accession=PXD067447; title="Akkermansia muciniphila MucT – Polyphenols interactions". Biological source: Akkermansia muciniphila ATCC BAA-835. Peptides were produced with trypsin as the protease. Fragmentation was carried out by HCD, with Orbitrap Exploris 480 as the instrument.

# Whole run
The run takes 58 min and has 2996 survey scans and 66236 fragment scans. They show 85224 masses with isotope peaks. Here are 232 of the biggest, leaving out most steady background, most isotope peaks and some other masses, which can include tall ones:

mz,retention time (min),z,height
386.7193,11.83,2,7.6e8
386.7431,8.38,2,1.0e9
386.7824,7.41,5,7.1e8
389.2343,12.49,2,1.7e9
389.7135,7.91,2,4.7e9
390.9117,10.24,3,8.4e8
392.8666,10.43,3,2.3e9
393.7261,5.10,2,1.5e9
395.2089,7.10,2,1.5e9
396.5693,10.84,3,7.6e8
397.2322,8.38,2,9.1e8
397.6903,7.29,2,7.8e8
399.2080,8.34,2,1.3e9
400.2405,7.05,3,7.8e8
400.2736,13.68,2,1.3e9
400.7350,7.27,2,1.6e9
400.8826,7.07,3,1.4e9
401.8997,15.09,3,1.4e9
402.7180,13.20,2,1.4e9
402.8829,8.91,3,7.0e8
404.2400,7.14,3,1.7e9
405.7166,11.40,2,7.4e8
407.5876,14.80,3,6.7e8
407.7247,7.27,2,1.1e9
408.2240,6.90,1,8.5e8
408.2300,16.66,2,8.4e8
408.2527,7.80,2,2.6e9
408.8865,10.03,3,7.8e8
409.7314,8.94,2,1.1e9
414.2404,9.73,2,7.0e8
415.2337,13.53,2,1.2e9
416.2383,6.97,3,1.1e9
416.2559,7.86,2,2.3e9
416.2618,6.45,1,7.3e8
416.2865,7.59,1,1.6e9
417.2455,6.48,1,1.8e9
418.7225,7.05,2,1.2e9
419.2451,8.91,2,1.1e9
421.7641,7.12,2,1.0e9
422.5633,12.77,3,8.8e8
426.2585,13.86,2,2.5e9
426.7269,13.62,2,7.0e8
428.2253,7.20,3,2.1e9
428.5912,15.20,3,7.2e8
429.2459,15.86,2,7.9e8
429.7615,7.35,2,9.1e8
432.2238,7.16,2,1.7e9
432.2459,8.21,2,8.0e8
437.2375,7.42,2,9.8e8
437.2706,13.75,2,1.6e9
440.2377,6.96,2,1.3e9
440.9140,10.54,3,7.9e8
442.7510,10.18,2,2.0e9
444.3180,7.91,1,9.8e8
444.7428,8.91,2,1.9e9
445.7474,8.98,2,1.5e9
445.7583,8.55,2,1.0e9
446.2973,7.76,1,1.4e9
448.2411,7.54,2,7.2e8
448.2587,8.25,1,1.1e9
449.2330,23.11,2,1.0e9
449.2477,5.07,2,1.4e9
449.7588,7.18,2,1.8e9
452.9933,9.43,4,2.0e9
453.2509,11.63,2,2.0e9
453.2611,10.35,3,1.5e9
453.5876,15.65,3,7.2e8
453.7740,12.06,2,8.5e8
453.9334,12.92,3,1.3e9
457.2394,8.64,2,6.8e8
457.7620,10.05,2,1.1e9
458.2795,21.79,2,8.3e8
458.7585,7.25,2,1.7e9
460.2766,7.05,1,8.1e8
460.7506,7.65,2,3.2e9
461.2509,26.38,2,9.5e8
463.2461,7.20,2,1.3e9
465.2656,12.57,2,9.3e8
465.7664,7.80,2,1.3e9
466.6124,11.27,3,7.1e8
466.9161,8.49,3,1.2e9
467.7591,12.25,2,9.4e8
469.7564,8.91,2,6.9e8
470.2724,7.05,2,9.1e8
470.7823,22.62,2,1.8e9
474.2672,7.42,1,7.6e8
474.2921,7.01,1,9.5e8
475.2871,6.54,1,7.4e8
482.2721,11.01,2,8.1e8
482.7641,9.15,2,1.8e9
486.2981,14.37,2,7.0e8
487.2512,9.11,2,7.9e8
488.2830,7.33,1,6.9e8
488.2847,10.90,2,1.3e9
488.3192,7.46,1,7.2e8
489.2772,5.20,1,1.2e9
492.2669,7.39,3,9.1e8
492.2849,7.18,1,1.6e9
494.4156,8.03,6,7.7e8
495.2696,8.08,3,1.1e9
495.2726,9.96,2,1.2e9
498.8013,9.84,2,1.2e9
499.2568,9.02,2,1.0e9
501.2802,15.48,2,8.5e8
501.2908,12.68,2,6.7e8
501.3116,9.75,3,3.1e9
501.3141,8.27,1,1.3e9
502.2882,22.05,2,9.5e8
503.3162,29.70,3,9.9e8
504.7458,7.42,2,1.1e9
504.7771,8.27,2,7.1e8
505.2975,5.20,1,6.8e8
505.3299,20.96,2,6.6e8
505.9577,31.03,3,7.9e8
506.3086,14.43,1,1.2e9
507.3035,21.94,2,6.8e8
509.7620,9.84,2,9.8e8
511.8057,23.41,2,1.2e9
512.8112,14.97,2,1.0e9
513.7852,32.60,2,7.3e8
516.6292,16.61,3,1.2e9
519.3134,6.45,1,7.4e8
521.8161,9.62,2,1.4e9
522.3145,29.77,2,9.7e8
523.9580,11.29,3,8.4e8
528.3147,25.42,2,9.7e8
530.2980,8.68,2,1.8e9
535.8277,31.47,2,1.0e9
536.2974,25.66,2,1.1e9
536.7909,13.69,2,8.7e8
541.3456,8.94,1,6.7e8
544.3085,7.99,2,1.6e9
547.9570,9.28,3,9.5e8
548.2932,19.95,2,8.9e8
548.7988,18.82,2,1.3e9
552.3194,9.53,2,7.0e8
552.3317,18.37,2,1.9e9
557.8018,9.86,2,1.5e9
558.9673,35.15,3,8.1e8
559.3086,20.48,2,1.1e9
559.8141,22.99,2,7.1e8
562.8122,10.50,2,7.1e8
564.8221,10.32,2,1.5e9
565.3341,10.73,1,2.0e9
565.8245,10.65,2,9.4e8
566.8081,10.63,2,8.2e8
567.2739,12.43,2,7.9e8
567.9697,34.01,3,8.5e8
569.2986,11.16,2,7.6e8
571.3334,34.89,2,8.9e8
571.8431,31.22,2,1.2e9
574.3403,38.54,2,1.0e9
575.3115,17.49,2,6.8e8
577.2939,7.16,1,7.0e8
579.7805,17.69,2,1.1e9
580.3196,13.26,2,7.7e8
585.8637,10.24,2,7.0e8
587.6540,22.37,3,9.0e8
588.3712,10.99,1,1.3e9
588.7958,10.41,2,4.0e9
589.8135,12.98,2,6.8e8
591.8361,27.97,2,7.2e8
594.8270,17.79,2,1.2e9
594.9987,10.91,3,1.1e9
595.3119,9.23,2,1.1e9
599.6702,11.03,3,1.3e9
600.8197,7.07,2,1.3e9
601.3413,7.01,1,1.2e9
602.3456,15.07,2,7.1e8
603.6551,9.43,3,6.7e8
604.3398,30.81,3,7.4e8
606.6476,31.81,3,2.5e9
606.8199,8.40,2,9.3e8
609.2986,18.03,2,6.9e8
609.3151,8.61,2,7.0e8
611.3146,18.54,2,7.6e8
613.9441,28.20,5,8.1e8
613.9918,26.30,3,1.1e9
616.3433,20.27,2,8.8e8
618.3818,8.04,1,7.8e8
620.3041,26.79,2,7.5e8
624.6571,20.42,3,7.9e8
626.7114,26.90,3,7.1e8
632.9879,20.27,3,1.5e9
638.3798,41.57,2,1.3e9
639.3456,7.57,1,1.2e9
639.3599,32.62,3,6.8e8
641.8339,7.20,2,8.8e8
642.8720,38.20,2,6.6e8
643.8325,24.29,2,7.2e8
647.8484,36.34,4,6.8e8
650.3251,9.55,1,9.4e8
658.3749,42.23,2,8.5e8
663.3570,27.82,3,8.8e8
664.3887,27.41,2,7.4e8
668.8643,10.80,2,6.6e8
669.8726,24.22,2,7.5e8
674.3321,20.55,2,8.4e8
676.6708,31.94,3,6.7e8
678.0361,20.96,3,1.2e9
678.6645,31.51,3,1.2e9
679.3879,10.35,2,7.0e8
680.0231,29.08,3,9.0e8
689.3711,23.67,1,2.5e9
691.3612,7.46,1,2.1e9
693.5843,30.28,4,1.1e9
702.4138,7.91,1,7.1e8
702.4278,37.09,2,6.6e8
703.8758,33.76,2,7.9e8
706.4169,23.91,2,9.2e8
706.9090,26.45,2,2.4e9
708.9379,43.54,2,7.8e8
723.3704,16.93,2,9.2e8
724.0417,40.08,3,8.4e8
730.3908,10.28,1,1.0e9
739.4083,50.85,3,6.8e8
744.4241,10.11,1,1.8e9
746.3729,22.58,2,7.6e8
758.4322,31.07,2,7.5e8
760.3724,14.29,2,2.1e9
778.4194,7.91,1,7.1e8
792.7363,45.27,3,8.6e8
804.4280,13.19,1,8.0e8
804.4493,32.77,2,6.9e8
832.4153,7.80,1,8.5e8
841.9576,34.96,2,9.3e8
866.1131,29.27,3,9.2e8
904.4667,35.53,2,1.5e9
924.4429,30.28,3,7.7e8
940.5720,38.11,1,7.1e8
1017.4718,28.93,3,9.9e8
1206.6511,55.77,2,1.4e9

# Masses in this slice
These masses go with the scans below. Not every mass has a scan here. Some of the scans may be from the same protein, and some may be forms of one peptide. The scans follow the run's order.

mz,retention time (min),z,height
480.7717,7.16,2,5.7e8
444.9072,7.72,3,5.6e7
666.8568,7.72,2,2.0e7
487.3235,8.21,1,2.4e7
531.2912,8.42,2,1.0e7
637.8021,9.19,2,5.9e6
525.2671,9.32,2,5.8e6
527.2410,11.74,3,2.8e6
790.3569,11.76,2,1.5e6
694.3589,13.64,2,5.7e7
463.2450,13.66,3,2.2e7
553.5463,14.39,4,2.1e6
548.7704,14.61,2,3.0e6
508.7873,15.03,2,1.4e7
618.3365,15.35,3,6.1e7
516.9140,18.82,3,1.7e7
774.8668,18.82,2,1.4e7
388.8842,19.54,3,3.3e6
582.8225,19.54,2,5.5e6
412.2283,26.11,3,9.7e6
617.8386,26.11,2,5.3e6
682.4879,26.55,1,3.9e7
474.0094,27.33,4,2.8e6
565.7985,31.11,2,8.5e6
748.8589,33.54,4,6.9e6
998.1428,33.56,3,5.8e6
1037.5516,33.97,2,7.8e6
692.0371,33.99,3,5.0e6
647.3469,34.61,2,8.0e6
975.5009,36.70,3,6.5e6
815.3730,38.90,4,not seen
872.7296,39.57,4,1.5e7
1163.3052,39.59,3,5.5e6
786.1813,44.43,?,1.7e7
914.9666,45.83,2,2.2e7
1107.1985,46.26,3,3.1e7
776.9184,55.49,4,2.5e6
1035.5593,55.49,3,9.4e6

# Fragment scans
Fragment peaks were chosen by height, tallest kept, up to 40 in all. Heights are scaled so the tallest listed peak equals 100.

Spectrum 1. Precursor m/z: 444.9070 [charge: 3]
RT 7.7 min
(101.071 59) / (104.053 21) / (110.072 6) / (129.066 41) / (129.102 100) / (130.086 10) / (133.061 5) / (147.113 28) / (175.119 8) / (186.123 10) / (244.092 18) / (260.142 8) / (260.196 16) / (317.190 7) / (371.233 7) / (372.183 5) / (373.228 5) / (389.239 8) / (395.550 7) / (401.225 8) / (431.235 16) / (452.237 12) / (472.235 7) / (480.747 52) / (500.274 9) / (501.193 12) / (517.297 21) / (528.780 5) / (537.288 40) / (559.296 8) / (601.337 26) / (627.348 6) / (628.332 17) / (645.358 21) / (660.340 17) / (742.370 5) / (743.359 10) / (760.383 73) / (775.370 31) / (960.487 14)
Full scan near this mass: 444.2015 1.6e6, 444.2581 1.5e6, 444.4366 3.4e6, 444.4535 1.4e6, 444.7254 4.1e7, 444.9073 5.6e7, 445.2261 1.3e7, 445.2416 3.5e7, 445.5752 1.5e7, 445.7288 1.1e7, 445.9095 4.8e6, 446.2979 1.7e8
Marked peaks: 175.119 (y1); 317.190 (y3); 431.235 (y4); 559.296 (y5); 660.340 (y6); 775.370 (y7); 452.237 (y8²⁺); 960.487 (y9); 480.747 (y9²⁺); 537.288 (y10²⁺); 601.337 (y11²⁺); 401.225 (y11³⁺); 260.142 (b2); 373.228 (b3); 472.235 (y9-NH3²⁺); 528.780 (y10-NH3²⁺); 101.071 (immonium Q); 104.053 (immonium M)
ID: MKIGKDTQNAAR
Reliability: 99%

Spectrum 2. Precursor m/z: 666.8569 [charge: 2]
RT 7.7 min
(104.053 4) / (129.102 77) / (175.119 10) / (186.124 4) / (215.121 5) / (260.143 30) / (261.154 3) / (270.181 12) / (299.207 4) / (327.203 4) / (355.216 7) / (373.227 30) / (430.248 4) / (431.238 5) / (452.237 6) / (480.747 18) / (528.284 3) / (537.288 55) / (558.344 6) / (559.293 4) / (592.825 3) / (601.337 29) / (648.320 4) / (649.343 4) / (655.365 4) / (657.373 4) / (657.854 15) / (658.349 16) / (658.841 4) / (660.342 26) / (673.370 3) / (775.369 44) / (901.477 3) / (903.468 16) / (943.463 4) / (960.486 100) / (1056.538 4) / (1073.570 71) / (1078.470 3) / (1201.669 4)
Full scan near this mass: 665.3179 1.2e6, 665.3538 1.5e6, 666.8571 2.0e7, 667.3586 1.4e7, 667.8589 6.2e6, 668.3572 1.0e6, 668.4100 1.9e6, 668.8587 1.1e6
Same neutral mass as scan 1, at another charge and at about the same time. The peaks in common include that scan's y5, y6, y7, y8²⁺, y9, y9²⁺, y10²⁺ and y11²⁺.
Marked peaks: 175.119 (y1); 431.238 (y4); 559.293 (y5); 660.342 (y6); 775.369 (y7); 903.468 (y8); 452.237 (y8²⁺); 960.486 (y9); 480.747 (y9²⁺); 1073.570 (y10); 537.288 (y10²⁺); 1201.669 (y11); 601.337 (y11²⁺); 260.143 (b2); 373.227 (b3); 430.248 (b4); 558.344 (b5); 673.370 (b6); 943.463 (y9-NH3); 1056.538 (y10-NH3); 528.284 (y10-H2O²⁺); 592.825 (y11-NH3²⁺); 355.216 (b3-H2O); 655.365 (b6-H2O); 657.854 (precursor-H2O²⁺); 658.349 (precursor-NH3²⁺); 186.124 (internal-GK); 299.207 (internal-KIG); 104.053 (immonium M)
ID: MKIGKDTQNAAR
Reliability: 99%

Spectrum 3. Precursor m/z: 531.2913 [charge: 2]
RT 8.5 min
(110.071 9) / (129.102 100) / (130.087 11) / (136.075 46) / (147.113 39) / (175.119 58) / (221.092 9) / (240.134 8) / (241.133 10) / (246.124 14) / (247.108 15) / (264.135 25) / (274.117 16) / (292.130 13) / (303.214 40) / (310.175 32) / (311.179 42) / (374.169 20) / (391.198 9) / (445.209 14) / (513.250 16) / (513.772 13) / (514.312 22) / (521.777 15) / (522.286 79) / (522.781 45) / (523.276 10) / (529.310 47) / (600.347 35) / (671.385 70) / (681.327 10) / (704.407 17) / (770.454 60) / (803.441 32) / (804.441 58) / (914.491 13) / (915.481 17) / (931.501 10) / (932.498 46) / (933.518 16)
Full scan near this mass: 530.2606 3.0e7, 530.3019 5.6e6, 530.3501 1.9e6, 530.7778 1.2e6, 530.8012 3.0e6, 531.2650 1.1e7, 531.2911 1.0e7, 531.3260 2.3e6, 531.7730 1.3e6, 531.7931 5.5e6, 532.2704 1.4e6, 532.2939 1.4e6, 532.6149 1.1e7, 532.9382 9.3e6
Marked peaks: 175.119 (y1); 303.214 (y2); 529.310 (y4); 600.347 (y5); 671.385 (y6); 770.454 (y7); 933.518 (y8); 292.130 (b2); 391.198 (b3); 274.117 (b2-H2O); 374.169 (b3-NH3); 445.209 (b4-NH3); 264.135 (a2); 522.286 (precursor-H2O²⁺); 522.781 (precursor-NH3²⁺); 240.134 (internal-AAP); 136.075 (immonium Y)
ID: QYVAAPEKR
Reliability: 99%

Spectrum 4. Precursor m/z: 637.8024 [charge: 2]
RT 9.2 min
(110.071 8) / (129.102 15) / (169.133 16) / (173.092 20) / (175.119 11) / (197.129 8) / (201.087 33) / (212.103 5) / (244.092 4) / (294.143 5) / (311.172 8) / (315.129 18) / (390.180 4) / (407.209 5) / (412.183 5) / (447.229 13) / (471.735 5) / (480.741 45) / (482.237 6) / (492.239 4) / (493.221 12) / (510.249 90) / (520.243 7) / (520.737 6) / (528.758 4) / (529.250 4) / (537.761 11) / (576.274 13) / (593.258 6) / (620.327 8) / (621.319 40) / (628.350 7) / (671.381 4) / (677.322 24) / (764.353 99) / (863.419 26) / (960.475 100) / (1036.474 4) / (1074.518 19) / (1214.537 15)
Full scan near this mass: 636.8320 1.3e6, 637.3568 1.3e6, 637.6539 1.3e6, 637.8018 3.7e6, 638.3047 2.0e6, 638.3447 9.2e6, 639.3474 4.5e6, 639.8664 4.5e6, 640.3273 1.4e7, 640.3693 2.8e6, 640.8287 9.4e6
Marked peaks: 175.119 (y1); 447.229 (y4); 576.274 (y5); 677.322 (y6); 764.353 (y7); 863.419 (y8); 960.475 (y9); 480.741 (y9²⁺); 1074.518 (y10); 537.761 (y10²⁺); 201.087 (b2); 315.129 (b3); 412.183 (b4); 471.735 (y9-H2O²⁺); 528.758 (y10-H2O²⁺); 529.250 (y10-NH3²⁺); 173.092 (a2); 169.133 (internal-PV-CO); 197.129 (internal-PV); 212.103 (internal-NP); 244.092 (internal-EN); 311.172 (internal-NPV)
ID: AENPVSTENGTR
Reliability: 99%

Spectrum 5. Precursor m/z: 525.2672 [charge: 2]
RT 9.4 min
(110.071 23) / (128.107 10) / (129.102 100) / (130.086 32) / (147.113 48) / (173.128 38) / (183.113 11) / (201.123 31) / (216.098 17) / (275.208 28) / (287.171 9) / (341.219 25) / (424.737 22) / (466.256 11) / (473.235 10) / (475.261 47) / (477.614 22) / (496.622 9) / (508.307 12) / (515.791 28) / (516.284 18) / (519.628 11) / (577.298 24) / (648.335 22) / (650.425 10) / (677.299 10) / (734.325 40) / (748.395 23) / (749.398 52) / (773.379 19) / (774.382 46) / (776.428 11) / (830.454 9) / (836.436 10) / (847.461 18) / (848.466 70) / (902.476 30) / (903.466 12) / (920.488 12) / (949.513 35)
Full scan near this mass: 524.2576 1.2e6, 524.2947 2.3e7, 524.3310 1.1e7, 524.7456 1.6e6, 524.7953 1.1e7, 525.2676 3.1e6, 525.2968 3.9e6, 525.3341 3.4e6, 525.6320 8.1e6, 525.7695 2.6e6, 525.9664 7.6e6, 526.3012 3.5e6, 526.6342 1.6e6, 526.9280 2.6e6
Marked peaks: 147.113 (y1); 577.298 (y5); 648.335 (y6); 776.428 (y7); 473.235 (b5); 129.102 (y1-H2O); 130.086 (y1-NH3)
ID: SGEKAPEGFK
Reliability: 90%

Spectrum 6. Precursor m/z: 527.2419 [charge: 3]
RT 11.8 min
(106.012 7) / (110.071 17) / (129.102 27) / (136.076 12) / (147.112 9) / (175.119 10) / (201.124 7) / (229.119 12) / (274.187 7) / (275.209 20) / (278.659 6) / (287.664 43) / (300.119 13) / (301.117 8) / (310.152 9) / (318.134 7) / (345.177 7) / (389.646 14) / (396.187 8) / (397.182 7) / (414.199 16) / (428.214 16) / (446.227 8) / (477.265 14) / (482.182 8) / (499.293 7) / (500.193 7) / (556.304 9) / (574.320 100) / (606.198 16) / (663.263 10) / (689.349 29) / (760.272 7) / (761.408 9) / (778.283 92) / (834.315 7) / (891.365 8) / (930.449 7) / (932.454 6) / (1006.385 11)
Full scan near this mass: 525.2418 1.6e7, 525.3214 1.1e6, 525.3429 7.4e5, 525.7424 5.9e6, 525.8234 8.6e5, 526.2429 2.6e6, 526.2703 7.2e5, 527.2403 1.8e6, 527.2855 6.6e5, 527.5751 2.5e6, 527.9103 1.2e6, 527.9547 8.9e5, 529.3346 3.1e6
Marked peaks: 147.112 (y1); 275.209 (y2); 477.265 (y4); 574.320 (y5); 287.664 (y5²⁺); 689.349 (y6); 345.177 (y6²⁺); 310.152 (b3); 397.182 (b4); 500.193 (b5); 663.263 (b6); 778.283 (b7); 389.646 (b7²⁺); 891.365 (b8); 1006.385 (b9); 129.102 (y1-H2O); 556.304 (y5-H2O); 278.659 (y5-H2O²⁺); 482.182 (b5-H2O); 760.272 (b7-H2O); 201.124 (internal-DI-CO); 229.119 (internal-DI); 300.119 (internal-DPS); 428.214 (internal-PSDK); 110.071 (immonium H); 136.076 (immonium Y)
ID: ATHSCYDIDPSDKK
Reliability: 99%

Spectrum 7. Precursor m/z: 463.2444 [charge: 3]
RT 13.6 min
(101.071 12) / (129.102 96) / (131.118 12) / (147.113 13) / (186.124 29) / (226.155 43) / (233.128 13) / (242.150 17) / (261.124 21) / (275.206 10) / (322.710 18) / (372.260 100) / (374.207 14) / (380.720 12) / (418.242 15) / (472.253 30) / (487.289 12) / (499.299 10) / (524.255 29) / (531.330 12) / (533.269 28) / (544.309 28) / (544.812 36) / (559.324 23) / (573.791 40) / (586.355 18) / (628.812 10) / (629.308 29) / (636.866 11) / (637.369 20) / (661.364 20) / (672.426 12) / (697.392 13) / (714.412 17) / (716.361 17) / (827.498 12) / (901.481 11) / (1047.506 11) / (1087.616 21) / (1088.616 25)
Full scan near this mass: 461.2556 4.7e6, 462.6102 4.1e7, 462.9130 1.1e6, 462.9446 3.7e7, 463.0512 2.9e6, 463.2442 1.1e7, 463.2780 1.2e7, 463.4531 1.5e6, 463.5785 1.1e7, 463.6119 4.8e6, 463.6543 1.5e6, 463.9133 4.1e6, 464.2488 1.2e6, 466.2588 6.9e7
Marked peaks: 418.242 (y4); 533.269 (y5); 661.364 (y6); 380.720 (y7²⁺); 1047.506 (y10); 524.255 (y10²⁺); 573.791 (y11²⁺); 242.150 (b2); 628.812 (y12-H2O²⁺); 629.308 (y12-NH3²⁺); 101.071 (immonium Q)
ID: IQVGDDVKDGSVR
Reliability: 99%
Probably mixed in: IGKPYIQVDPKK (3+, m/z 462.61): 147.113 (y1); 275.206 (y2); 372.260 (y3); 487.289 (y4); 559.324 (b5); 586.355 (y5); 714.412 (y6); 827.498 (y7); 1087.616 (y9)

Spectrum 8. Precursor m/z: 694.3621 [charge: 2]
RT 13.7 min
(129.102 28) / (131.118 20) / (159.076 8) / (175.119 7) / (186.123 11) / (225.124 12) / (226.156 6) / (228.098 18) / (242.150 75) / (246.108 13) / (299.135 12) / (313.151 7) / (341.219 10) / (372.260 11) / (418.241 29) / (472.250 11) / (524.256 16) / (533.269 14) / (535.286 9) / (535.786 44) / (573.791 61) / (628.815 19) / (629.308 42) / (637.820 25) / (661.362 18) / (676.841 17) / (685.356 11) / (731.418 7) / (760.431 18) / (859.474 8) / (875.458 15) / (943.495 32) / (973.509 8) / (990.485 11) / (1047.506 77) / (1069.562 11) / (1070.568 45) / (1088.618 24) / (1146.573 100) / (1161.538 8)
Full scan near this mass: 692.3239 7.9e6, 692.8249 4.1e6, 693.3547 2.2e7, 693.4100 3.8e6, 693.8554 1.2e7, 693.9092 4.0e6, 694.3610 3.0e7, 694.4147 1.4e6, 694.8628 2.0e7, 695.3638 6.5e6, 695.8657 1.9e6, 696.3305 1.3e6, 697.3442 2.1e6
The same neutral mass as scan 7, in a different charge state and at about the same time. Shared peaks include scan 7's b2, y4, y5, y6, y10, y10²⁺ and y11²⁺.
Marked peaks: 175.119 (y1); 418.241 (y4); 533.269 (y5); 661.362 (y6); 760.431 (y7); 875.458 (y8); 990.485 (y9); 1047.506 (y10); 524.256 (y10²⁺); 1146.573 (y11); 573.791 (y11²⁺); 637.820 (y12²⁺); 242.150 (b2); 341.219 (b3); 628.815 (y12-H2O²⁺); 629.308 (y12-NH3²⁺); 225.124 (b2-NH3); 685.356 (precursor-H2O²⁺)
ID: IQVGDDVKDGSVR
Reliability: 99%

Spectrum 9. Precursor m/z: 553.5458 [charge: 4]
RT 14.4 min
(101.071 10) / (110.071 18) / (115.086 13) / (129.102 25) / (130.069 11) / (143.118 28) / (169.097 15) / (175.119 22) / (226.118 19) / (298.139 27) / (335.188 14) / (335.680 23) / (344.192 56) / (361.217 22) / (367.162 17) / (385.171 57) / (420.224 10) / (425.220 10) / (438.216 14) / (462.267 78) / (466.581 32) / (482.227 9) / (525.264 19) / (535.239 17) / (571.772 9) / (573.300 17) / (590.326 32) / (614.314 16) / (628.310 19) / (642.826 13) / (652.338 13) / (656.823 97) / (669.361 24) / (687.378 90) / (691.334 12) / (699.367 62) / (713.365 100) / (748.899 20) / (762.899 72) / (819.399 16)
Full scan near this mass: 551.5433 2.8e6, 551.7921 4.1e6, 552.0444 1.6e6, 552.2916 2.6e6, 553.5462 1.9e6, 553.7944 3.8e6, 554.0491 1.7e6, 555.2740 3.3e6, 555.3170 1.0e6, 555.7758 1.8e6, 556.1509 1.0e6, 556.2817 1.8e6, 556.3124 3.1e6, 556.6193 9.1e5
Marked peaks: 175.119 (y1); 361.217 (y3); 462.267 (y4); 590.326 (y5); 687.378 (y6); 344.192 (y6²⁺); 628.310 (b10²⁺); 656.823 (b11²⁺); 438.216 (b11³⁺); 713.365 (b12²⁺); 762.899 (b13²⁺); 573.300 (y5-NH3); 669.361 (y6-H2O); 335.188 (y6-H2O²⁺); 335.680 (y6-NH3²⁺); 143.118 (a2); 226.118 (internal-PQ); 101.071 (immonium Q); 110.071 (immonium H)
ID: GIQEKYNREHGIVPQTVSR
Reliability: 90%

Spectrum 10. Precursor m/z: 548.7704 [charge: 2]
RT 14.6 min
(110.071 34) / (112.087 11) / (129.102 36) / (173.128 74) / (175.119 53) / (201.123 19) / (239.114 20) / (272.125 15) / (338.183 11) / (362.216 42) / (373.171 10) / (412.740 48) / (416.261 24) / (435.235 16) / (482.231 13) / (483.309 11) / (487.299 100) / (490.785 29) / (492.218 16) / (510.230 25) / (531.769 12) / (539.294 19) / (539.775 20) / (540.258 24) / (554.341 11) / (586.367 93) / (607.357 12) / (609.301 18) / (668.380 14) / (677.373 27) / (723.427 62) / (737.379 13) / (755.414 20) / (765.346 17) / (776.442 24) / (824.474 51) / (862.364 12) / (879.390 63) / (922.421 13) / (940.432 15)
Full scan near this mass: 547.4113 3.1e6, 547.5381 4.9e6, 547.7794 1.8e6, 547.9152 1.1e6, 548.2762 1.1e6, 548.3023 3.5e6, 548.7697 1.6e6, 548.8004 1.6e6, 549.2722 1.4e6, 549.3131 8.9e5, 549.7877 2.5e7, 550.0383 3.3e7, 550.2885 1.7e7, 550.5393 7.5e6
Marked peaks: none
ID: unassigned
Some peaks fit a peptide that may have been co-isolated: DGVTHVAGLAR (2+, m/z 548.30): 175.119 (y1); 272.125 (b3); 373.171 (b4); 416.261 (y4); 487.299 (y5); 510.230 (b5); 586.367 (y6); 609.301 (b6); 723.427 (y7); 824.474 (y8)

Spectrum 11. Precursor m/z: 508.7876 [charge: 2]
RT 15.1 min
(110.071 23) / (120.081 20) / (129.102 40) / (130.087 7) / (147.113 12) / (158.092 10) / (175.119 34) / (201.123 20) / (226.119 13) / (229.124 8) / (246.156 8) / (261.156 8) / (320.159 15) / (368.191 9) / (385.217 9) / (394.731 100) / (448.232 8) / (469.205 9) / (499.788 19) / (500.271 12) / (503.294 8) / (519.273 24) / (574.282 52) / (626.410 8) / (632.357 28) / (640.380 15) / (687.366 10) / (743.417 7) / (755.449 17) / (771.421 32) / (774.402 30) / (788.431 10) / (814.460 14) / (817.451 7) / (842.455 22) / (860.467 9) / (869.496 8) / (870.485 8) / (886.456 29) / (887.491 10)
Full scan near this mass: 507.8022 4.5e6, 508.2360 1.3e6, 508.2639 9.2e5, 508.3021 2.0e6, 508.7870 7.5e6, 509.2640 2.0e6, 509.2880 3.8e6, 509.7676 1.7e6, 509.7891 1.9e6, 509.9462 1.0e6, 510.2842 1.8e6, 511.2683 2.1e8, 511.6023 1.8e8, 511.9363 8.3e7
Marked peaks: 175.119 (y1); 246.156 (y2); 448.232 (y4); 519.273 (y5); 632.357 (y6); 394.731 (y7²⁺); 385.217 (b3); 640.380 (b6); 771.421 (b7); 842.455 (b8); 158.092 (y1-NH3); 886.456 (y8-NH3); 368.191 (b3-NH3); 201.123 (a2); 814.460 (a8); 499.788 (precursor-H2O²⁺); 500.271 (precursor-NH3²⁺)
ID: IDRLAAMAR
Reliability: 99%

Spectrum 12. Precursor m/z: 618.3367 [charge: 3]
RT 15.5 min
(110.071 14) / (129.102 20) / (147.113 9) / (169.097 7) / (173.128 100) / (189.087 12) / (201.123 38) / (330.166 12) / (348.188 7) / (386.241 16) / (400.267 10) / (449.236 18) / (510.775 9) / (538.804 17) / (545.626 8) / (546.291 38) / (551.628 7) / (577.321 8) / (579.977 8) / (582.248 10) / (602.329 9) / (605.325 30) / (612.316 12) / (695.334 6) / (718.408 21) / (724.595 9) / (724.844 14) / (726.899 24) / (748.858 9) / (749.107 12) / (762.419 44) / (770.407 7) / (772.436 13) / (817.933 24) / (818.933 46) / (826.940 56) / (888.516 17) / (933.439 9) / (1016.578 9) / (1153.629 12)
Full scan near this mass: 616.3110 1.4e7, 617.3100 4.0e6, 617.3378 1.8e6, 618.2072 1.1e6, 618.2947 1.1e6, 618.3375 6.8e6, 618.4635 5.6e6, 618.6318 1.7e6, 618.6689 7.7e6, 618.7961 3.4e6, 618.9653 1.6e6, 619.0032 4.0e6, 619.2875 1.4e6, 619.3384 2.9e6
Marked peaks: 147.113 (y1); 348.188 (y4); 449.236 (y5); 605.325 (y7); 718.408 (y8); 888.516 (y10); 1016.578 (y11); 1153.629 (y12); 577.321 (y12²⁺); 726.899 (y15²⁺); 762.419 (y16²⁺); 826.940 (y17²⁺); 551.628 (y17³⁺); 201.123 (b2); 330.166 (b3); 129.102 (y1-H2O); 817.933 (y17-H2O²⁺); 173.128 (a2); 110.071 (immonium H)
ID: SLEAGNKHQGLLGVTGSGK
Reliability: 99%

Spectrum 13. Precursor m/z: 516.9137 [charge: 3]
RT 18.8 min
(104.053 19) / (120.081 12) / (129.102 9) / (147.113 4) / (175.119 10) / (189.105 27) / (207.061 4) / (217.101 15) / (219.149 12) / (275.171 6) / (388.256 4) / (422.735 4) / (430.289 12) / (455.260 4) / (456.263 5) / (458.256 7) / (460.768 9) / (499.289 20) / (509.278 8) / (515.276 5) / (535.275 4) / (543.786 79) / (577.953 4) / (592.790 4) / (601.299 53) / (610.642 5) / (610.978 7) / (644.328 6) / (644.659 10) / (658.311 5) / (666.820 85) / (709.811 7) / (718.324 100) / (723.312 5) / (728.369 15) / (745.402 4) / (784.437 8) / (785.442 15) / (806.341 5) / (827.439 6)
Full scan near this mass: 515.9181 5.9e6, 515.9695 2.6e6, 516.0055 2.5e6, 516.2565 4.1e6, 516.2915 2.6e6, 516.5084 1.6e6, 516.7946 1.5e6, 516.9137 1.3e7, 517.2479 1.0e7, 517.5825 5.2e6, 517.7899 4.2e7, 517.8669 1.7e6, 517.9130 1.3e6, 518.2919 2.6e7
Marked peaks: 175.119 (y1); 430.289 (y3); 745.402 (y6); 422.735 (y7²⁺); 458.256 (y8²⁺); 515.276 (y9²⁺); 543.786 (y10²⁺); 601.299 (y11²⁺); 666.820 (y12²⁺); 718.324 (y13²⁺); 217.101 (b2); 728.369 (y6-NH3); 827.439 (y7-NH3); 535.275 (y10-NH3²⁺); 592.790 (y11-NH3²⁺); 658.311 (y12-NH3²⁺); 709.811 (y13-NH3²⁺); 189.105 (a2); 104.053 (immonium M)
ID: LCMDGNAVAEDRVR
Reliability: 99%

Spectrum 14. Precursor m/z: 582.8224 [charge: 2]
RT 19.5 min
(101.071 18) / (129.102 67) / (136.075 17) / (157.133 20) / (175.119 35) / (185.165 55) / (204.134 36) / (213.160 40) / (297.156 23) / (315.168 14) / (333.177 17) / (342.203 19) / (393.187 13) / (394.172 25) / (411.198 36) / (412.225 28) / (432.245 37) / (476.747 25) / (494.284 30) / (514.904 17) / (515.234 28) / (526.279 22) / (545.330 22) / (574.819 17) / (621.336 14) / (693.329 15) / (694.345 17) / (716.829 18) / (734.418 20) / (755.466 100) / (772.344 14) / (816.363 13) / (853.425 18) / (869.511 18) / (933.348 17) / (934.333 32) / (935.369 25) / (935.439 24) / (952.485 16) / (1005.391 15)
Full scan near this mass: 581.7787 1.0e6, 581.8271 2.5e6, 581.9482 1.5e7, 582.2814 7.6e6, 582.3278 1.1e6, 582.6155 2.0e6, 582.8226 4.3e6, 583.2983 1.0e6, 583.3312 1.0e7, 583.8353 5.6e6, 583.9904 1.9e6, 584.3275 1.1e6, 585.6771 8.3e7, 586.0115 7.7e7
Marked peaks: 175.119 (y1); 494.284 (y3); 412.225 (y6²⁺); 952.485 (y7); 476.747 (y7²⁺); 526.279 (y8²⁺); 213.160 (b2); 342.203 (b3); 693.329 (y5-NH3); 185.165 (a2); 136.075 (immonium Y)
ID: LVELTDYRR
Reliability: 99%

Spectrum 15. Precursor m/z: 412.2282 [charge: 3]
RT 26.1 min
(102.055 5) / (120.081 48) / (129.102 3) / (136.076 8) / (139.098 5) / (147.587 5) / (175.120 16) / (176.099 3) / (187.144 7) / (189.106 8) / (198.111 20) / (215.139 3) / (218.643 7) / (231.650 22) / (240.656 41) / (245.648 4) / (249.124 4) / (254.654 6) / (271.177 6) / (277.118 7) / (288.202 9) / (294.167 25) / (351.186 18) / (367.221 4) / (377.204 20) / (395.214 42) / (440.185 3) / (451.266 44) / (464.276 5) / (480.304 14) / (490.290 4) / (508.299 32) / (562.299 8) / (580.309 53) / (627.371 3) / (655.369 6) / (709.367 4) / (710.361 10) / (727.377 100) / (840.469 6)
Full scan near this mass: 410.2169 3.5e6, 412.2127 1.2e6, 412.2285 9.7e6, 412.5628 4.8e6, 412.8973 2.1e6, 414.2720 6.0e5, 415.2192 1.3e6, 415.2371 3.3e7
Marked peaks: 175.120 (y1); 288.202 (y2); 451.266 (y3); 580.309 (y4); 727.377 (y5); 840.469 (y6); 294.167 (b2); 147.587 (b2²⁺); 395.214 (b3); 198.111 (b3²⁺); 508.299 (b4); 254.654 (b4²⁺); 655.369 (b5); 271.177 (y2-NH3); 562.299 (y4-H2O); 709.367 (y5-H2O); 377.204 (b3-H2O); 189.106 (b3-H2O²⁺); 490.290 (b4-H2O); 245.648 (b4-H2O²⁺); 367.221 (a3); 480.304 (a4); 627.371 (a5); 187.144 (internal-TI-CO); 215.139 (internal-TI); 249.124 (internal-FE-CO); 277.118 (internal-FE); 440.185 (internal-FEY); 102.055 (immonium E); 120.081 (immonium F); 136.076 (immonium Y)
ID: RHTIFEYLR
Reliability: 99%

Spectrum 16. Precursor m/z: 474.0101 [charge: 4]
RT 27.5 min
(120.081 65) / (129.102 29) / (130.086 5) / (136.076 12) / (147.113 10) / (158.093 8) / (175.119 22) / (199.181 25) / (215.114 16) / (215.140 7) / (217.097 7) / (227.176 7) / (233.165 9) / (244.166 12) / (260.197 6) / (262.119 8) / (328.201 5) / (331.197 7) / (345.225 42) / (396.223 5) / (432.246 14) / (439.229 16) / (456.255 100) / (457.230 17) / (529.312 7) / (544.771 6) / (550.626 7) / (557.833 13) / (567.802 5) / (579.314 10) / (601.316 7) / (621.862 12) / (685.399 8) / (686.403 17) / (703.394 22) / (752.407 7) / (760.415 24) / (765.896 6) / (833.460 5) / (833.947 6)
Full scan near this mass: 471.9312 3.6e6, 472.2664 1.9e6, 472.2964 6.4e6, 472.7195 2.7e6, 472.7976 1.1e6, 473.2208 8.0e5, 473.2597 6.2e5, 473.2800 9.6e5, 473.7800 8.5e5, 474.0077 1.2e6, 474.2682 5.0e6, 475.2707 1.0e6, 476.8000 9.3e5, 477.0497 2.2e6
Marked peaks: 147.113 (y1); 244.166 (y2); 331.197 (y3); 432.246 (y4); 579.314 (y5); 544.771 (b11²⁺); 601.316 (b12²⁺); 550.626 (b16³⁺); 129.102 (y1-H2O); 130.086 (y1-NH3); 120.081 (immonium F)
ID: SGEKAPEGFKGILFTSPK
Reliability: 90%

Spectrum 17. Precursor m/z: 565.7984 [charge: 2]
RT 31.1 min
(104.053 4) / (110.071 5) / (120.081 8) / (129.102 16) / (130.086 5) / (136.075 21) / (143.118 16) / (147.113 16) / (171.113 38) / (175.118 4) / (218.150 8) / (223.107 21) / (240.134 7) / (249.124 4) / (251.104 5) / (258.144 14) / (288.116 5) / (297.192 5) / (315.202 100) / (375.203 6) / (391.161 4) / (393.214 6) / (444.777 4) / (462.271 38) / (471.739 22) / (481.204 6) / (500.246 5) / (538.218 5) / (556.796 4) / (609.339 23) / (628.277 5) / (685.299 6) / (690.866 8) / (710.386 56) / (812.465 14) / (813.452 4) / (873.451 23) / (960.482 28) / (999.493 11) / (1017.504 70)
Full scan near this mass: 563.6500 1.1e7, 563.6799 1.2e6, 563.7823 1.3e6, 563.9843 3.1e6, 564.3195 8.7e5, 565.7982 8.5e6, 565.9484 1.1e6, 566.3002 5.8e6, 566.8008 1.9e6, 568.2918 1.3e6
Marked peaks: 147.113 (y1); 218.150 (y2); 315.202 (y3); 462.271 (y4); 609.339 (y5); 710.386 (y6); 873.451 (y7); 960.482 (y8); 1017.504 (y9); 171.113 (b2); 258.144 (b3); 129.102 (y1-H2O); 130.086 (y1-NH3); 297.192 (y3-H2O); 471.739 (y8-H2O²⁺); 999.493 (y9-H2O); 500.246 (y9-H2O²⁺); 240.134 (b3-H2O); 143.118 (a2); 556.796 (precursor-H2O²⁺); 223.107 (internal-SY-CO); 249.124 (internal-TF); 251.104 (internal-SY); 120.081 (immonium F); 136.075 (immonium Y)
ID: LGSYTFFPAK
Reliability: 99%

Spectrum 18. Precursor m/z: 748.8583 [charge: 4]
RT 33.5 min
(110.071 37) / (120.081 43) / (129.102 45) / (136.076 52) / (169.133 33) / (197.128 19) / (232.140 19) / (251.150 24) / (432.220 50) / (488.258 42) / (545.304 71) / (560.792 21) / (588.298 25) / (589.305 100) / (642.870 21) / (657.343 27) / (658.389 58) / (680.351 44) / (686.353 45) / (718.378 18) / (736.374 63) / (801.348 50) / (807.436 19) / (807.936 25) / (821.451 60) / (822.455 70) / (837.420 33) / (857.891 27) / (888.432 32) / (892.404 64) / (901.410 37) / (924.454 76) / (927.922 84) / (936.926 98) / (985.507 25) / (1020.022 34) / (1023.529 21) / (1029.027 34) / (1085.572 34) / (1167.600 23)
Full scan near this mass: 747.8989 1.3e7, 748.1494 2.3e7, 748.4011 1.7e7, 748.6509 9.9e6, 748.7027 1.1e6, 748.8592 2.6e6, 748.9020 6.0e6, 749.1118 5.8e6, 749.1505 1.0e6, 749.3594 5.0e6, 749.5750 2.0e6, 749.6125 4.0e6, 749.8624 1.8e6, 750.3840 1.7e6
Marked peaks: 488.258 (y4); 589.305 (y5); 736.374 (y6); 837.420 (y7); 924.454 (y8); 1023.529 (y9); 560.792 (y10²⁺); 588.298 (b6); 801.348 (b15²⁺); 857.891 (b16²⁺); 901.410 (b17²⁺); 936.926 (b18²⁺); 892.404 (b17-H2O²⁺); 927.922 (b18-H2O²⁺); 169.133 (internal-PV-CO); 197.128 (internal-PV); 110.071 (immonium H); 120.081 (immonium F)
ID: KGDSSLPFCDLHGEDISAPVSTFTAQNR
Reliability: 90%
Probably mixed in: HLNIKPQVDRYTFPSGNSLYLLAEGR (4+, m/z 747.90): 232.140 (y2); 251.150 (b2); 432.220 (y4); 545.304 (y5); 658.389 (y6); 821.451 (y7)

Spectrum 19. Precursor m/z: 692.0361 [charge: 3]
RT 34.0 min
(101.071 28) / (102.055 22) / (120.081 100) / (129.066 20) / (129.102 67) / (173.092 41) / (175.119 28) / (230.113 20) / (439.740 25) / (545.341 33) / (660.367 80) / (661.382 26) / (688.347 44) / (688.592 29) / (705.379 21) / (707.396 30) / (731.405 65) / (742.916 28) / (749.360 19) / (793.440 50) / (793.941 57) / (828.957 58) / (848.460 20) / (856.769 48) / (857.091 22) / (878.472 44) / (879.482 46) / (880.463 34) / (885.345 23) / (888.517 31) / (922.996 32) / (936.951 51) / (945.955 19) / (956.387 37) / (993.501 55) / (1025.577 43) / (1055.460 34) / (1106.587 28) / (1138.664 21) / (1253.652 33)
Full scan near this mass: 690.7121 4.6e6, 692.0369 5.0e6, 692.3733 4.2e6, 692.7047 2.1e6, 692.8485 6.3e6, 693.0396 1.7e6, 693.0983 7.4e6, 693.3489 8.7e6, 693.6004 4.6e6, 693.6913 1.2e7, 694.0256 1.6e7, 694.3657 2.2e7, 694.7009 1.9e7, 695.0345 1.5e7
Marked peaks: 661.382 (y6); 888.517 (y8); 1025.577 (y9); 1138.664 (y10); 707.396 (y12²⁺); 742.916 (y13²⁺); 793.440 (y14²⁺); 828.957 (y15²⁺); 879.482 (y16²⁺); 922.996 (y17²⁺); 129.066 (b2); 230.113 (b3); 129.102 (y1-H2O); 101.071 (a2); 120.081 (immonium F); 793.941 (y14²⁺ 13C)
ID: GATSTATAFQLHNILNSSLK
Reliability: 99%
Probably mixed in: EACDDGRGVAVTGKGVFLDFADEIKR (4+, m/z 692.85): 175.119 (y1); 545.341 (y4); 660.367 (y5); 731.405 (y6); 878.472 (y7); 993.501 (y8); 1106.587 (y9); 1253.652 (y10)

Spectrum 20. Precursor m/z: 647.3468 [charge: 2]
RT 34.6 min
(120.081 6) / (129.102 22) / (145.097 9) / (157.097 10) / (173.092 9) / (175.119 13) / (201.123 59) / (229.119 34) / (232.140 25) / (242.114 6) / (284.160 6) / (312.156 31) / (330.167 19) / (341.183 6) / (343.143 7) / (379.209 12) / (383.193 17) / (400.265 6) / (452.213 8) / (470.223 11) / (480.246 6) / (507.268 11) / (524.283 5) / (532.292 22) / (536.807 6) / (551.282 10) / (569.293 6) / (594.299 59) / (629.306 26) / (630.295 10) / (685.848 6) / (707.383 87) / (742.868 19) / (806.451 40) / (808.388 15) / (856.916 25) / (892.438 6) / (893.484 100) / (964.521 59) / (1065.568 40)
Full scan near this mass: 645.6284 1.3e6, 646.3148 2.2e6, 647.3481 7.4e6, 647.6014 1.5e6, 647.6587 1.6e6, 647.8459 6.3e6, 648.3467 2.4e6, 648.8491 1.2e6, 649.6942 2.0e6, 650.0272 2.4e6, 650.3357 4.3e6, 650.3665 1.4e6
Marked peaks: 175.119 (y1); 379.209 (y3); 507.268 (y4); 594.299 (y5); 707.383 (y6); 806.451 (y7); 893.484 (y8); 964.521 (y9); 1065.568 (y10); 229.119 (b2); 330.167 (b3); 524.283 (y10-H2O²⁺); 312.156 (b3-H2O); 383.193 (b4-H2O); 470.223 (b5-H2O); 569.293 (b6-H2O); 201.123 (a2); 145.097 (internal-TA-CO); 173.092 (internal-TA); 120.081 (immonium F)
ID: DLTASVLSQGFR
Reliability: 99%

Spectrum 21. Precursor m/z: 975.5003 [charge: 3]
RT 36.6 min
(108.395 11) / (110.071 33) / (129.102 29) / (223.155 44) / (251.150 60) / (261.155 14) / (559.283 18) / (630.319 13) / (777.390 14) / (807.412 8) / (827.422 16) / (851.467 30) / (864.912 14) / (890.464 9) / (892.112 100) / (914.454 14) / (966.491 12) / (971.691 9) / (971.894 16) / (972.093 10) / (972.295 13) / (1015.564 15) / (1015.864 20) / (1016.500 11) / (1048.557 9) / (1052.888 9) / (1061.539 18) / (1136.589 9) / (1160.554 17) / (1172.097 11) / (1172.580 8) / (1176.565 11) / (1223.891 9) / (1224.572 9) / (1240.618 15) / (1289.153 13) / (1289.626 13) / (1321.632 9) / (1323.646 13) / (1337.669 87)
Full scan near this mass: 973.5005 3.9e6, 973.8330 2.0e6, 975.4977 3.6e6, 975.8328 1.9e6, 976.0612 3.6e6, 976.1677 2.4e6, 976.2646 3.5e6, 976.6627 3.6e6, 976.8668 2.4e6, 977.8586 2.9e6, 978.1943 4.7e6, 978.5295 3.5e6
Marked peaks: 559.283 (y5); 630.319 (y6); 777.390 (y7); 890.464 (y8); 1061.539 (y10); 1176.565 (y11); 1323.646 (y12); 1136.589 (y21²⁺); 1172.097 (y22²⁺); 1240.618 (y23²⁺); 1289.153 (y24²⁺); 1337.669 (y25²⁺); 251.150 (b2); 223.155 (a2); 110.071 (immonium H)
ID: HLPPHAVFFALGGEKFDGNLFAPEASR
Reliability: 90%

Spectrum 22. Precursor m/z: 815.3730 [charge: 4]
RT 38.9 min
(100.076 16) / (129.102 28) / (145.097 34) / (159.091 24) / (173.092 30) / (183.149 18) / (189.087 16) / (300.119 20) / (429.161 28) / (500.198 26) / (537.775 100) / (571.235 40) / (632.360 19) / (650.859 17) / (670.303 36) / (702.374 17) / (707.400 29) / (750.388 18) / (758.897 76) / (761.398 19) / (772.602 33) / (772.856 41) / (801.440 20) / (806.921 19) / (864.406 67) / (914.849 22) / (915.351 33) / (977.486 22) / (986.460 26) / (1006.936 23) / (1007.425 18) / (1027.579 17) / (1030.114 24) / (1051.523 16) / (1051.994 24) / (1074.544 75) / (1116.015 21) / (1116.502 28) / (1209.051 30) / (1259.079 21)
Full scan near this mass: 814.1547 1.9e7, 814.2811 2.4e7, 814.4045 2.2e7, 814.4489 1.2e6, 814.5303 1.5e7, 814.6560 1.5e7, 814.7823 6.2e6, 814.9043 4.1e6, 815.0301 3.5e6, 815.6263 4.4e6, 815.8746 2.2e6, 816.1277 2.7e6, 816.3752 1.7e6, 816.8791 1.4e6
Marked peaks: 632.360 (y5); 761.398 (y6); 864.406 (y7); 977.486 (y8); 1074.544 (y9); 537.775 (y9²⁺); 1116.015 (y20²⁺); 1209.051 (y21²⁺); 173.092 (b2); 129.102 (y1-H2O); 145.097 (a2); 300.119 (internal-PSD); 429.161 (internal-PSDE); 500.198 (internal-PSDEA); 571.235 (internal-PSDEAA); 159.091 (immonium W)
ID: ATPSDEAAVWEMGMNHSGELAPLCEMTRPK
Reliability: 90%

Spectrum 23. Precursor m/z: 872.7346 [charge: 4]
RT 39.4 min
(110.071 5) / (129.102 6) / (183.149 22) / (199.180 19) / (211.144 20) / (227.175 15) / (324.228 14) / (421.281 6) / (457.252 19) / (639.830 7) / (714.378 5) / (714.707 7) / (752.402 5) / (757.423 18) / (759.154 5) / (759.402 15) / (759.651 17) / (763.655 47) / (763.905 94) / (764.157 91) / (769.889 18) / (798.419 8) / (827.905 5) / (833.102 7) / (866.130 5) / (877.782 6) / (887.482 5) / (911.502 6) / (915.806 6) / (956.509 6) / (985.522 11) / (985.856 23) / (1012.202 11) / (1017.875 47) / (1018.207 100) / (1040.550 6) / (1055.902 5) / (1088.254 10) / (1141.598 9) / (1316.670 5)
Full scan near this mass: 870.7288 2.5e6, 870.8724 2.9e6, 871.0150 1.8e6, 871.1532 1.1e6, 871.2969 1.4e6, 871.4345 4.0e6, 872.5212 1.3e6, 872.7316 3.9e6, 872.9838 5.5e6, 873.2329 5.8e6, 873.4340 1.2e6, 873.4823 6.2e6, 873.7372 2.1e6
Marked peaks: 457.252 (y4); 798.419 (y7); 911.502 (y8); 1040.550 (y9); 1141.598 (y10); 639.830 (y11²⁺); 769.889 (y13²⁺); 877.782 (y23³⁺); 985.522 (y26³⁺); 1017.875 (y27³⁺); 227.175 (b2); 324.228 (b3); 199.180 (a2); 421.281 (internal-LPLP); 110.071 (immonium H); 985.856 (y26³⁺ 13C); 1018.207 (y27³⁺ 13C)
ID: ILPLPPILPTRPILQGDDPYHTELNQVPANR
Reliability: 90%

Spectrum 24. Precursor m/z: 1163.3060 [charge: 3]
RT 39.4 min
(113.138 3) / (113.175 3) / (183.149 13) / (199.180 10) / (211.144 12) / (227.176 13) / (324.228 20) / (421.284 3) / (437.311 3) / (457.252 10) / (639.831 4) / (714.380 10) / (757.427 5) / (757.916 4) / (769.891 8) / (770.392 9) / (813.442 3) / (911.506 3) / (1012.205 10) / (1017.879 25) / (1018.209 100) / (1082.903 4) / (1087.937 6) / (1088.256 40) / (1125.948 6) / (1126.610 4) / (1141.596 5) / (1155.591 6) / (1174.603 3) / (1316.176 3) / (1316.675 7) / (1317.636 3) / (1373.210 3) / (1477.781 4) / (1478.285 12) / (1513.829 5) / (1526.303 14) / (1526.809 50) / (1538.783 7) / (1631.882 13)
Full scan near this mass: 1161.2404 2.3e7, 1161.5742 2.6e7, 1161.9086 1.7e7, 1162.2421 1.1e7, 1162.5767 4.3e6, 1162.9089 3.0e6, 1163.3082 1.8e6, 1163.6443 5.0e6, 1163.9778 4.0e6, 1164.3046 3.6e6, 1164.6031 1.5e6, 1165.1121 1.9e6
Same neutral mass as scan 23, in a different charge state and at about the same time. Recurring here: scan 23's b2, b3, y4, y8, y10, y11²⁺ and y13²⁺.
Marked peaks: 457.252 (y4); 911.506 (y8); 1141.596 (y10); 639.831 (y11²⁺); 1538.783 (y13); 769.891 (y13²⁺); 1316.176 (y23²⁺); 1477.781 (y26²⁺); 1526.303 (y27²⁺); 227.176 (b2); 324.228 (b3); 437.311 (b4); 199.180 (a2); 421.284 (internal-LPLP); 770.392 (y13²⁺ 13C); 1316.675 (y23²⁺ 13C); 1478.285 (y26²⁺ 13C)
ID: ILPLPPILPTRPILQGDDPYHTELNQVPANR
Reliability: 90%

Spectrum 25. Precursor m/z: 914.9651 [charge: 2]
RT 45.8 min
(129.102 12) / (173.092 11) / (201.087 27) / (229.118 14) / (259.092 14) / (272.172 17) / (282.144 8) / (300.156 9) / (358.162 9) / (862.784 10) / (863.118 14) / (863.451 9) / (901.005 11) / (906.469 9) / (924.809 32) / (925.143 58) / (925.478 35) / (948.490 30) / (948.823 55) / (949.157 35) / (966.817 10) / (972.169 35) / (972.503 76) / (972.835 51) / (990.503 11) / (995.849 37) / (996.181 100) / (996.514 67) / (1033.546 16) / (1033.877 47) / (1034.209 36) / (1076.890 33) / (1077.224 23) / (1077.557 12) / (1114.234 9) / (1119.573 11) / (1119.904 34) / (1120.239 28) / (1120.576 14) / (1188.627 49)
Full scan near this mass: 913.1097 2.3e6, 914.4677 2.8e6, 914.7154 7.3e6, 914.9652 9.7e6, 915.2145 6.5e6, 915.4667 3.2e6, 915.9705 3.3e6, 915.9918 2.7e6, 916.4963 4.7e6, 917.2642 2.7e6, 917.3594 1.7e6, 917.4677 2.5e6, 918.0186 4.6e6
Marked peaks: 201.087 (b2); 173.092 (a2)
ID: AELEDRVGWFEKHGR
Reliability: 30%
Lower-ranked matches: something else [70%]

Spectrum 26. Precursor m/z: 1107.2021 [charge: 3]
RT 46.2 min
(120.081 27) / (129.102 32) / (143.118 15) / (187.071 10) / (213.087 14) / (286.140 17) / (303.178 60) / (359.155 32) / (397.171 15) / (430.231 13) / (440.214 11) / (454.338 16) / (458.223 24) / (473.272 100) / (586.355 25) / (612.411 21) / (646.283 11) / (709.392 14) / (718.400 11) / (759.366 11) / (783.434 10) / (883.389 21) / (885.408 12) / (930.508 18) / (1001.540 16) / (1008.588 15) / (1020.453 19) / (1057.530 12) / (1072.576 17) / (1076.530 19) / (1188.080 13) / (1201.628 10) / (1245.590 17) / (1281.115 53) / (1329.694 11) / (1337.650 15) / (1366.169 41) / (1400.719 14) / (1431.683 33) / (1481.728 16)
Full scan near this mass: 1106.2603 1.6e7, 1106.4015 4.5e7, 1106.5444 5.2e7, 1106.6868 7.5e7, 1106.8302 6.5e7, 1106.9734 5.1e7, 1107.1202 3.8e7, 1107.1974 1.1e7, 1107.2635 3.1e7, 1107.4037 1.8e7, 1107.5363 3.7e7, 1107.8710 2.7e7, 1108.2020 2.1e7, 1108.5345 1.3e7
Marked peaks: none
ID: unknown

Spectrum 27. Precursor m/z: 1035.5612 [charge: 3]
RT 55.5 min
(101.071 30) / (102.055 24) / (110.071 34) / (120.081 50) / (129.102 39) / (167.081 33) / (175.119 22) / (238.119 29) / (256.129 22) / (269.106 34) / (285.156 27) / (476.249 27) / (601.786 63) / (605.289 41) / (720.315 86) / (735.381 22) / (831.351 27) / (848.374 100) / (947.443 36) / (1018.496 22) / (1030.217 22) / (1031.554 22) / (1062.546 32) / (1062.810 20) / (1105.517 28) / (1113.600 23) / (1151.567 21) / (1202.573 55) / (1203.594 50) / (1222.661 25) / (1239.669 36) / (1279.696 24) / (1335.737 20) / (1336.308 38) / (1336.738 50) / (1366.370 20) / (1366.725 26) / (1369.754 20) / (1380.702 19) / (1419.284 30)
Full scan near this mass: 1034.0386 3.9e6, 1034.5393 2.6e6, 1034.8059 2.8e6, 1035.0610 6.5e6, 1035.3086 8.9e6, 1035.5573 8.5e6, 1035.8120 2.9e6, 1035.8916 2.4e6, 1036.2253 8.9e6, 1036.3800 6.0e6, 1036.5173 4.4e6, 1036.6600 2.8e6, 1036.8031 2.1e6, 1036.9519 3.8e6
Marked peaks: 175.119 (y1); 269.106 (b2); 476.249 (b9²⁺); 101.071 (immonium Q); 102.055 (immonium E); 110.071 (immonium H)
ID: HMVTNALLAAAAGWAAGLAKEQIASGLNQAR
Reliability: 50%
Lower-ranked matches: HTRPVLAIVSDMPLGRLIPSEFQEKDR [10%]; something else [40%]
Different peptides fit this precursor.

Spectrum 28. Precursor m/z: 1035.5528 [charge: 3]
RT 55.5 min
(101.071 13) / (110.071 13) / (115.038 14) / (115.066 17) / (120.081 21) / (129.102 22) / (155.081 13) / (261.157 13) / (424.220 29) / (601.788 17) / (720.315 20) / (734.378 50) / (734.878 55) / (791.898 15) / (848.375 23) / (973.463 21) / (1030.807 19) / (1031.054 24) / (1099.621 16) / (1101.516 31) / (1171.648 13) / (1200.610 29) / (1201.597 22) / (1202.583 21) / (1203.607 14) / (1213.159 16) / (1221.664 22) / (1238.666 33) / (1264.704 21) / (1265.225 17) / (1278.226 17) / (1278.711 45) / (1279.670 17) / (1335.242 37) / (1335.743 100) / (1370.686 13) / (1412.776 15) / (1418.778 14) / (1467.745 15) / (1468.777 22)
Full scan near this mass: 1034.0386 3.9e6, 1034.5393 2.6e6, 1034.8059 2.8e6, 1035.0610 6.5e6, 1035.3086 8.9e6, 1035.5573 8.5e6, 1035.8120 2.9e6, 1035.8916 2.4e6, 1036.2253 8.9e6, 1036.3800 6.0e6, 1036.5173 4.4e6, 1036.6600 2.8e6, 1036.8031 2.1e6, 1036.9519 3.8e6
Marked peaks: 1418.778 (y29²⁺); 1221.664 (b13); 115.066 (y2-NH3²⁺); 1203.607 (b13-H2O); 1171.648 (b24-H2O²⁺); 101.071 (immonium Q); 110.071 (immonium H)
ID: HMVTNALLAAAAGWAAGLAKEQIASGLNQAR
Reliability: 55%
Lower-ranked matches: something else [45%]
Probably mixed in: FVNGLRVTTPEAISIVERTLSGTINPGLVQMFRDYGGK (4+, m/z 1034.81): 261.157 (y3); 424.220 (y4); 973.463 (y8); 1101.516 (y9); 1370.686 (y12); 1467.745 (y13)

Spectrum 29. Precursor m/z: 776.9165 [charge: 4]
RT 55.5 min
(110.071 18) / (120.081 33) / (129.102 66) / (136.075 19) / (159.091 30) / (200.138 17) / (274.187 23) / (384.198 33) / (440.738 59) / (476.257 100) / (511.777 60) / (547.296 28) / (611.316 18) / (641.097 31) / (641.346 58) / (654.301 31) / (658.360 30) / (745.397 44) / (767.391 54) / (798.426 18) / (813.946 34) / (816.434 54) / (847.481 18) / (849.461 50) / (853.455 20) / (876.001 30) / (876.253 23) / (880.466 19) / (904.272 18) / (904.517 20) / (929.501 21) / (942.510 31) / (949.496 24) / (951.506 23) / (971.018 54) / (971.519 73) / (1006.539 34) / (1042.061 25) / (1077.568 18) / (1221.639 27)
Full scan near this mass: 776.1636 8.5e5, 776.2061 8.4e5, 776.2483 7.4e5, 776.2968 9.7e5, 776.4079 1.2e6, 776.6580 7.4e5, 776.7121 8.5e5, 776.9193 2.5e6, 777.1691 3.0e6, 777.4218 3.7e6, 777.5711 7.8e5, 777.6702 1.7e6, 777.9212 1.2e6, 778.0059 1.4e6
Marked peaks: 658.360 (y6); 745.397 (y7); 816.434 (y8); 929.501 (y9); 813.946 (y16²⁺); 849.461 (y17²⁺); 942.510 (y18²⁺); 971.018 (y19²⁺); 1006.539 (y20²⁺); 1042.061 (y21²⁺); 1077.568 (y22²⁺); 654.301 (b6); 767.391 (b7); 384.198 (b7²⁺); 880.466 (b8); 440.738 (b8²⁺); 951.506 (b9); 476.257 (b9²⁺); 511.777 (b10²⁺); 547.296 (b11²⁺); 1221.639 (b13); 611.316 (b13²⁺); 641.346 (y6-NH3); 798.426 (y8-H2O); 200.138 (internal-AK); 110.071 (immonium H); 159.091 (immonium W); 971.519 (y19²⁺ 13C)
ID: HMVTNALLAAAAGWAAGLAKEQIASGLNQAR
Reliability: 90%

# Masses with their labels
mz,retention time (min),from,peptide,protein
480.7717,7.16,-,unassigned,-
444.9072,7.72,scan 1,MKIGKDTQNAAR,F0F1-type ATP synthase delta subunit-like protein (B2UNX7)
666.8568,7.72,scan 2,MKIGKDTQNAAR,F0F1-type ATP synthase delta subunit-like protein (B2UNX7)
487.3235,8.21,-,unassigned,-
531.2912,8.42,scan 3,QYVAAPEKR,uvrB
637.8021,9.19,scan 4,AENPVSTENGTR,murF
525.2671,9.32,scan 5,SGEKAPEGFK,uvrB
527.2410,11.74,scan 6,ATHSCYDIDPSDKK,Glycosyl transferase family 51 (B2UPQ3)
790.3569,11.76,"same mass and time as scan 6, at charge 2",ATHSCYDIDPSDKK,Glycosyl transferase family 51 (B2UPQ3)
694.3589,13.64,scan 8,IQVGDDVKDGSVR,F0F1-type ATP synthase delta subunit-like protein (B2UNX7)
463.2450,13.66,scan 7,IQVGDDVKDGSVR,F0F1-type ATP synthase delta subunit-like protein (B2UNX7)
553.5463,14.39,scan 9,GIQEKYNREHGIVPQTVSR,uvrB
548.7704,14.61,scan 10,unassigned,-
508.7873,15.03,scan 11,IDRLAAMAR,F0F1-type ATP synthase delta subunit-like protein (B2UNX7)
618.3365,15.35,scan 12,SLEAGNKHQGLLGVTGSGK,uvrB
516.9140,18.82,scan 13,LCMDGNAVAEDRVR,F0F1-type ATP synthase delta subunit-like protein (B2UNX7)
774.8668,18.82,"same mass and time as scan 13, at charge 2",LCMDGNAVAEDRVR,F0F1-type ATP synthase delta subunit-like protein (B2UNX7)
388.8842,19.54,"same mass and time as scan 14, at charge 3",LVELTDYRR,uvrB
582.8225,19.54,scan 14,LVELTDYRR,uvrB
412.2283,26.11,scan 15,RHTIFEYLR,Glycosyl transferase family 51 (B2UPQ3)
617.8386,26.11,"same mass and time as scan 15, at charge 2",RHTIFEYLR,Glycosyl transferase family 51 (B2UPQ3)
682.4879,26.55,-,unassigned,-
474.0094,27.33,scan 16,SGEKAPEGFKGILFTSPK,uvrB
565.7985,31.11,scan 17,LGSYTFFPAK,uvrB
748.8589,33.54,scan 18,KGDSSLPFCDLHGEDISAPVSTFTAQNR,Glycosyl transferase family 51 (B2UPQ3)
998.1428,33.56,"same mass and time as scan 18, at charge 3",KGDSSLPFCDLHGEDISAPVSTFTAQNR,Glycosyl transferase family 51 (B2UPQ3)
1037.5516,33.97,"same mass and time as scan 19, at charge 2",GATSTATAFQLHNILNSSLK,Glycosyl transferase family 51 (B2UPQ3)
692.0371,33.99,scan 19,GATSTATAFQLHNILNSSLK,Glycosyl transferase family 51 (B2UPQ3)
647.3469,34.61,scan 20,DLTASVLSQGFR,murF
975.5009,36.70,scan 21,HLPPHAVFFALGGEKFDGNLFAPEASR,murF
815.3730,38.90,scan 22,ATPSDEAAVWEMGMNHSGELAPLCEMTRPK,murF
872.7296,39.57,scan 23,ILPLPPILPTRPILQGDDPYHTELNQVPANR,Glycosyl transferase family 51 (B2UPQ3)
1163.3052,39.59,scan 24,ILPLPPILPTRPILQGDDPYHTELNQVPANR,Glycosyl transferase family 51 (B2UPQ3)
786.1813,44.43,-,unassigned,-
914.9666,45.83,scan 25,AELEDRVGWFEKHGR (only a guess),"a variant or close relative of uvrB, if the peptide is right"
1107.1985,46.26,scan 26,unassigned,-
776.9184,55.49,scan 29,HMVTNALLAAAAGWAAGLAKEQIASGLNQAR,murF
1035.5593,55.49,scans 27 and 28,HMVTNALLAAAAGWAAGLAKEQIASGLNQAR (uncertain),"murF, if the peptide is right"

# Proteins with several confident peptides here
- Scans 1, 2, 7, 8, 11 and 13: 4 peptides of F0F1-type ATP synthase delta subunit-like protein (Amuc_0509, B2UNX7). These scans cover residues 1-12, 17-30, 108-120 and 123-131 of its 135 residues.
- Scans 3, 5, 9, 12, 14, 16 and 17: 7 peptides of UvrABC system protein B (uvrB, B2ULI9). These scans cover residues 26-44, 237-255, 419-436 and 618-645 of its 715 residues. Scan 25 may belong here too.
- Scans 4, 20, 21, 22 and 29: 5 peptides of UDP-N-acetylmuramoyl-tripeptide--D-alanyl-D-alanine ligase (murF, B2UPL4). These scans cover residues 36-62, 121-132, 153-182, 252-263 and 284-314 of its 457 residues. Scans 27 and 28 may belong here too.
- Scans 6, 15, 18, 19, 23 and 24: 5 peptides of Glycosyl transferase family 51 (Amuc_2122, B2UPQ3). These scans cover residues 575-594, 697-710 and 713-780 of its 829 residues.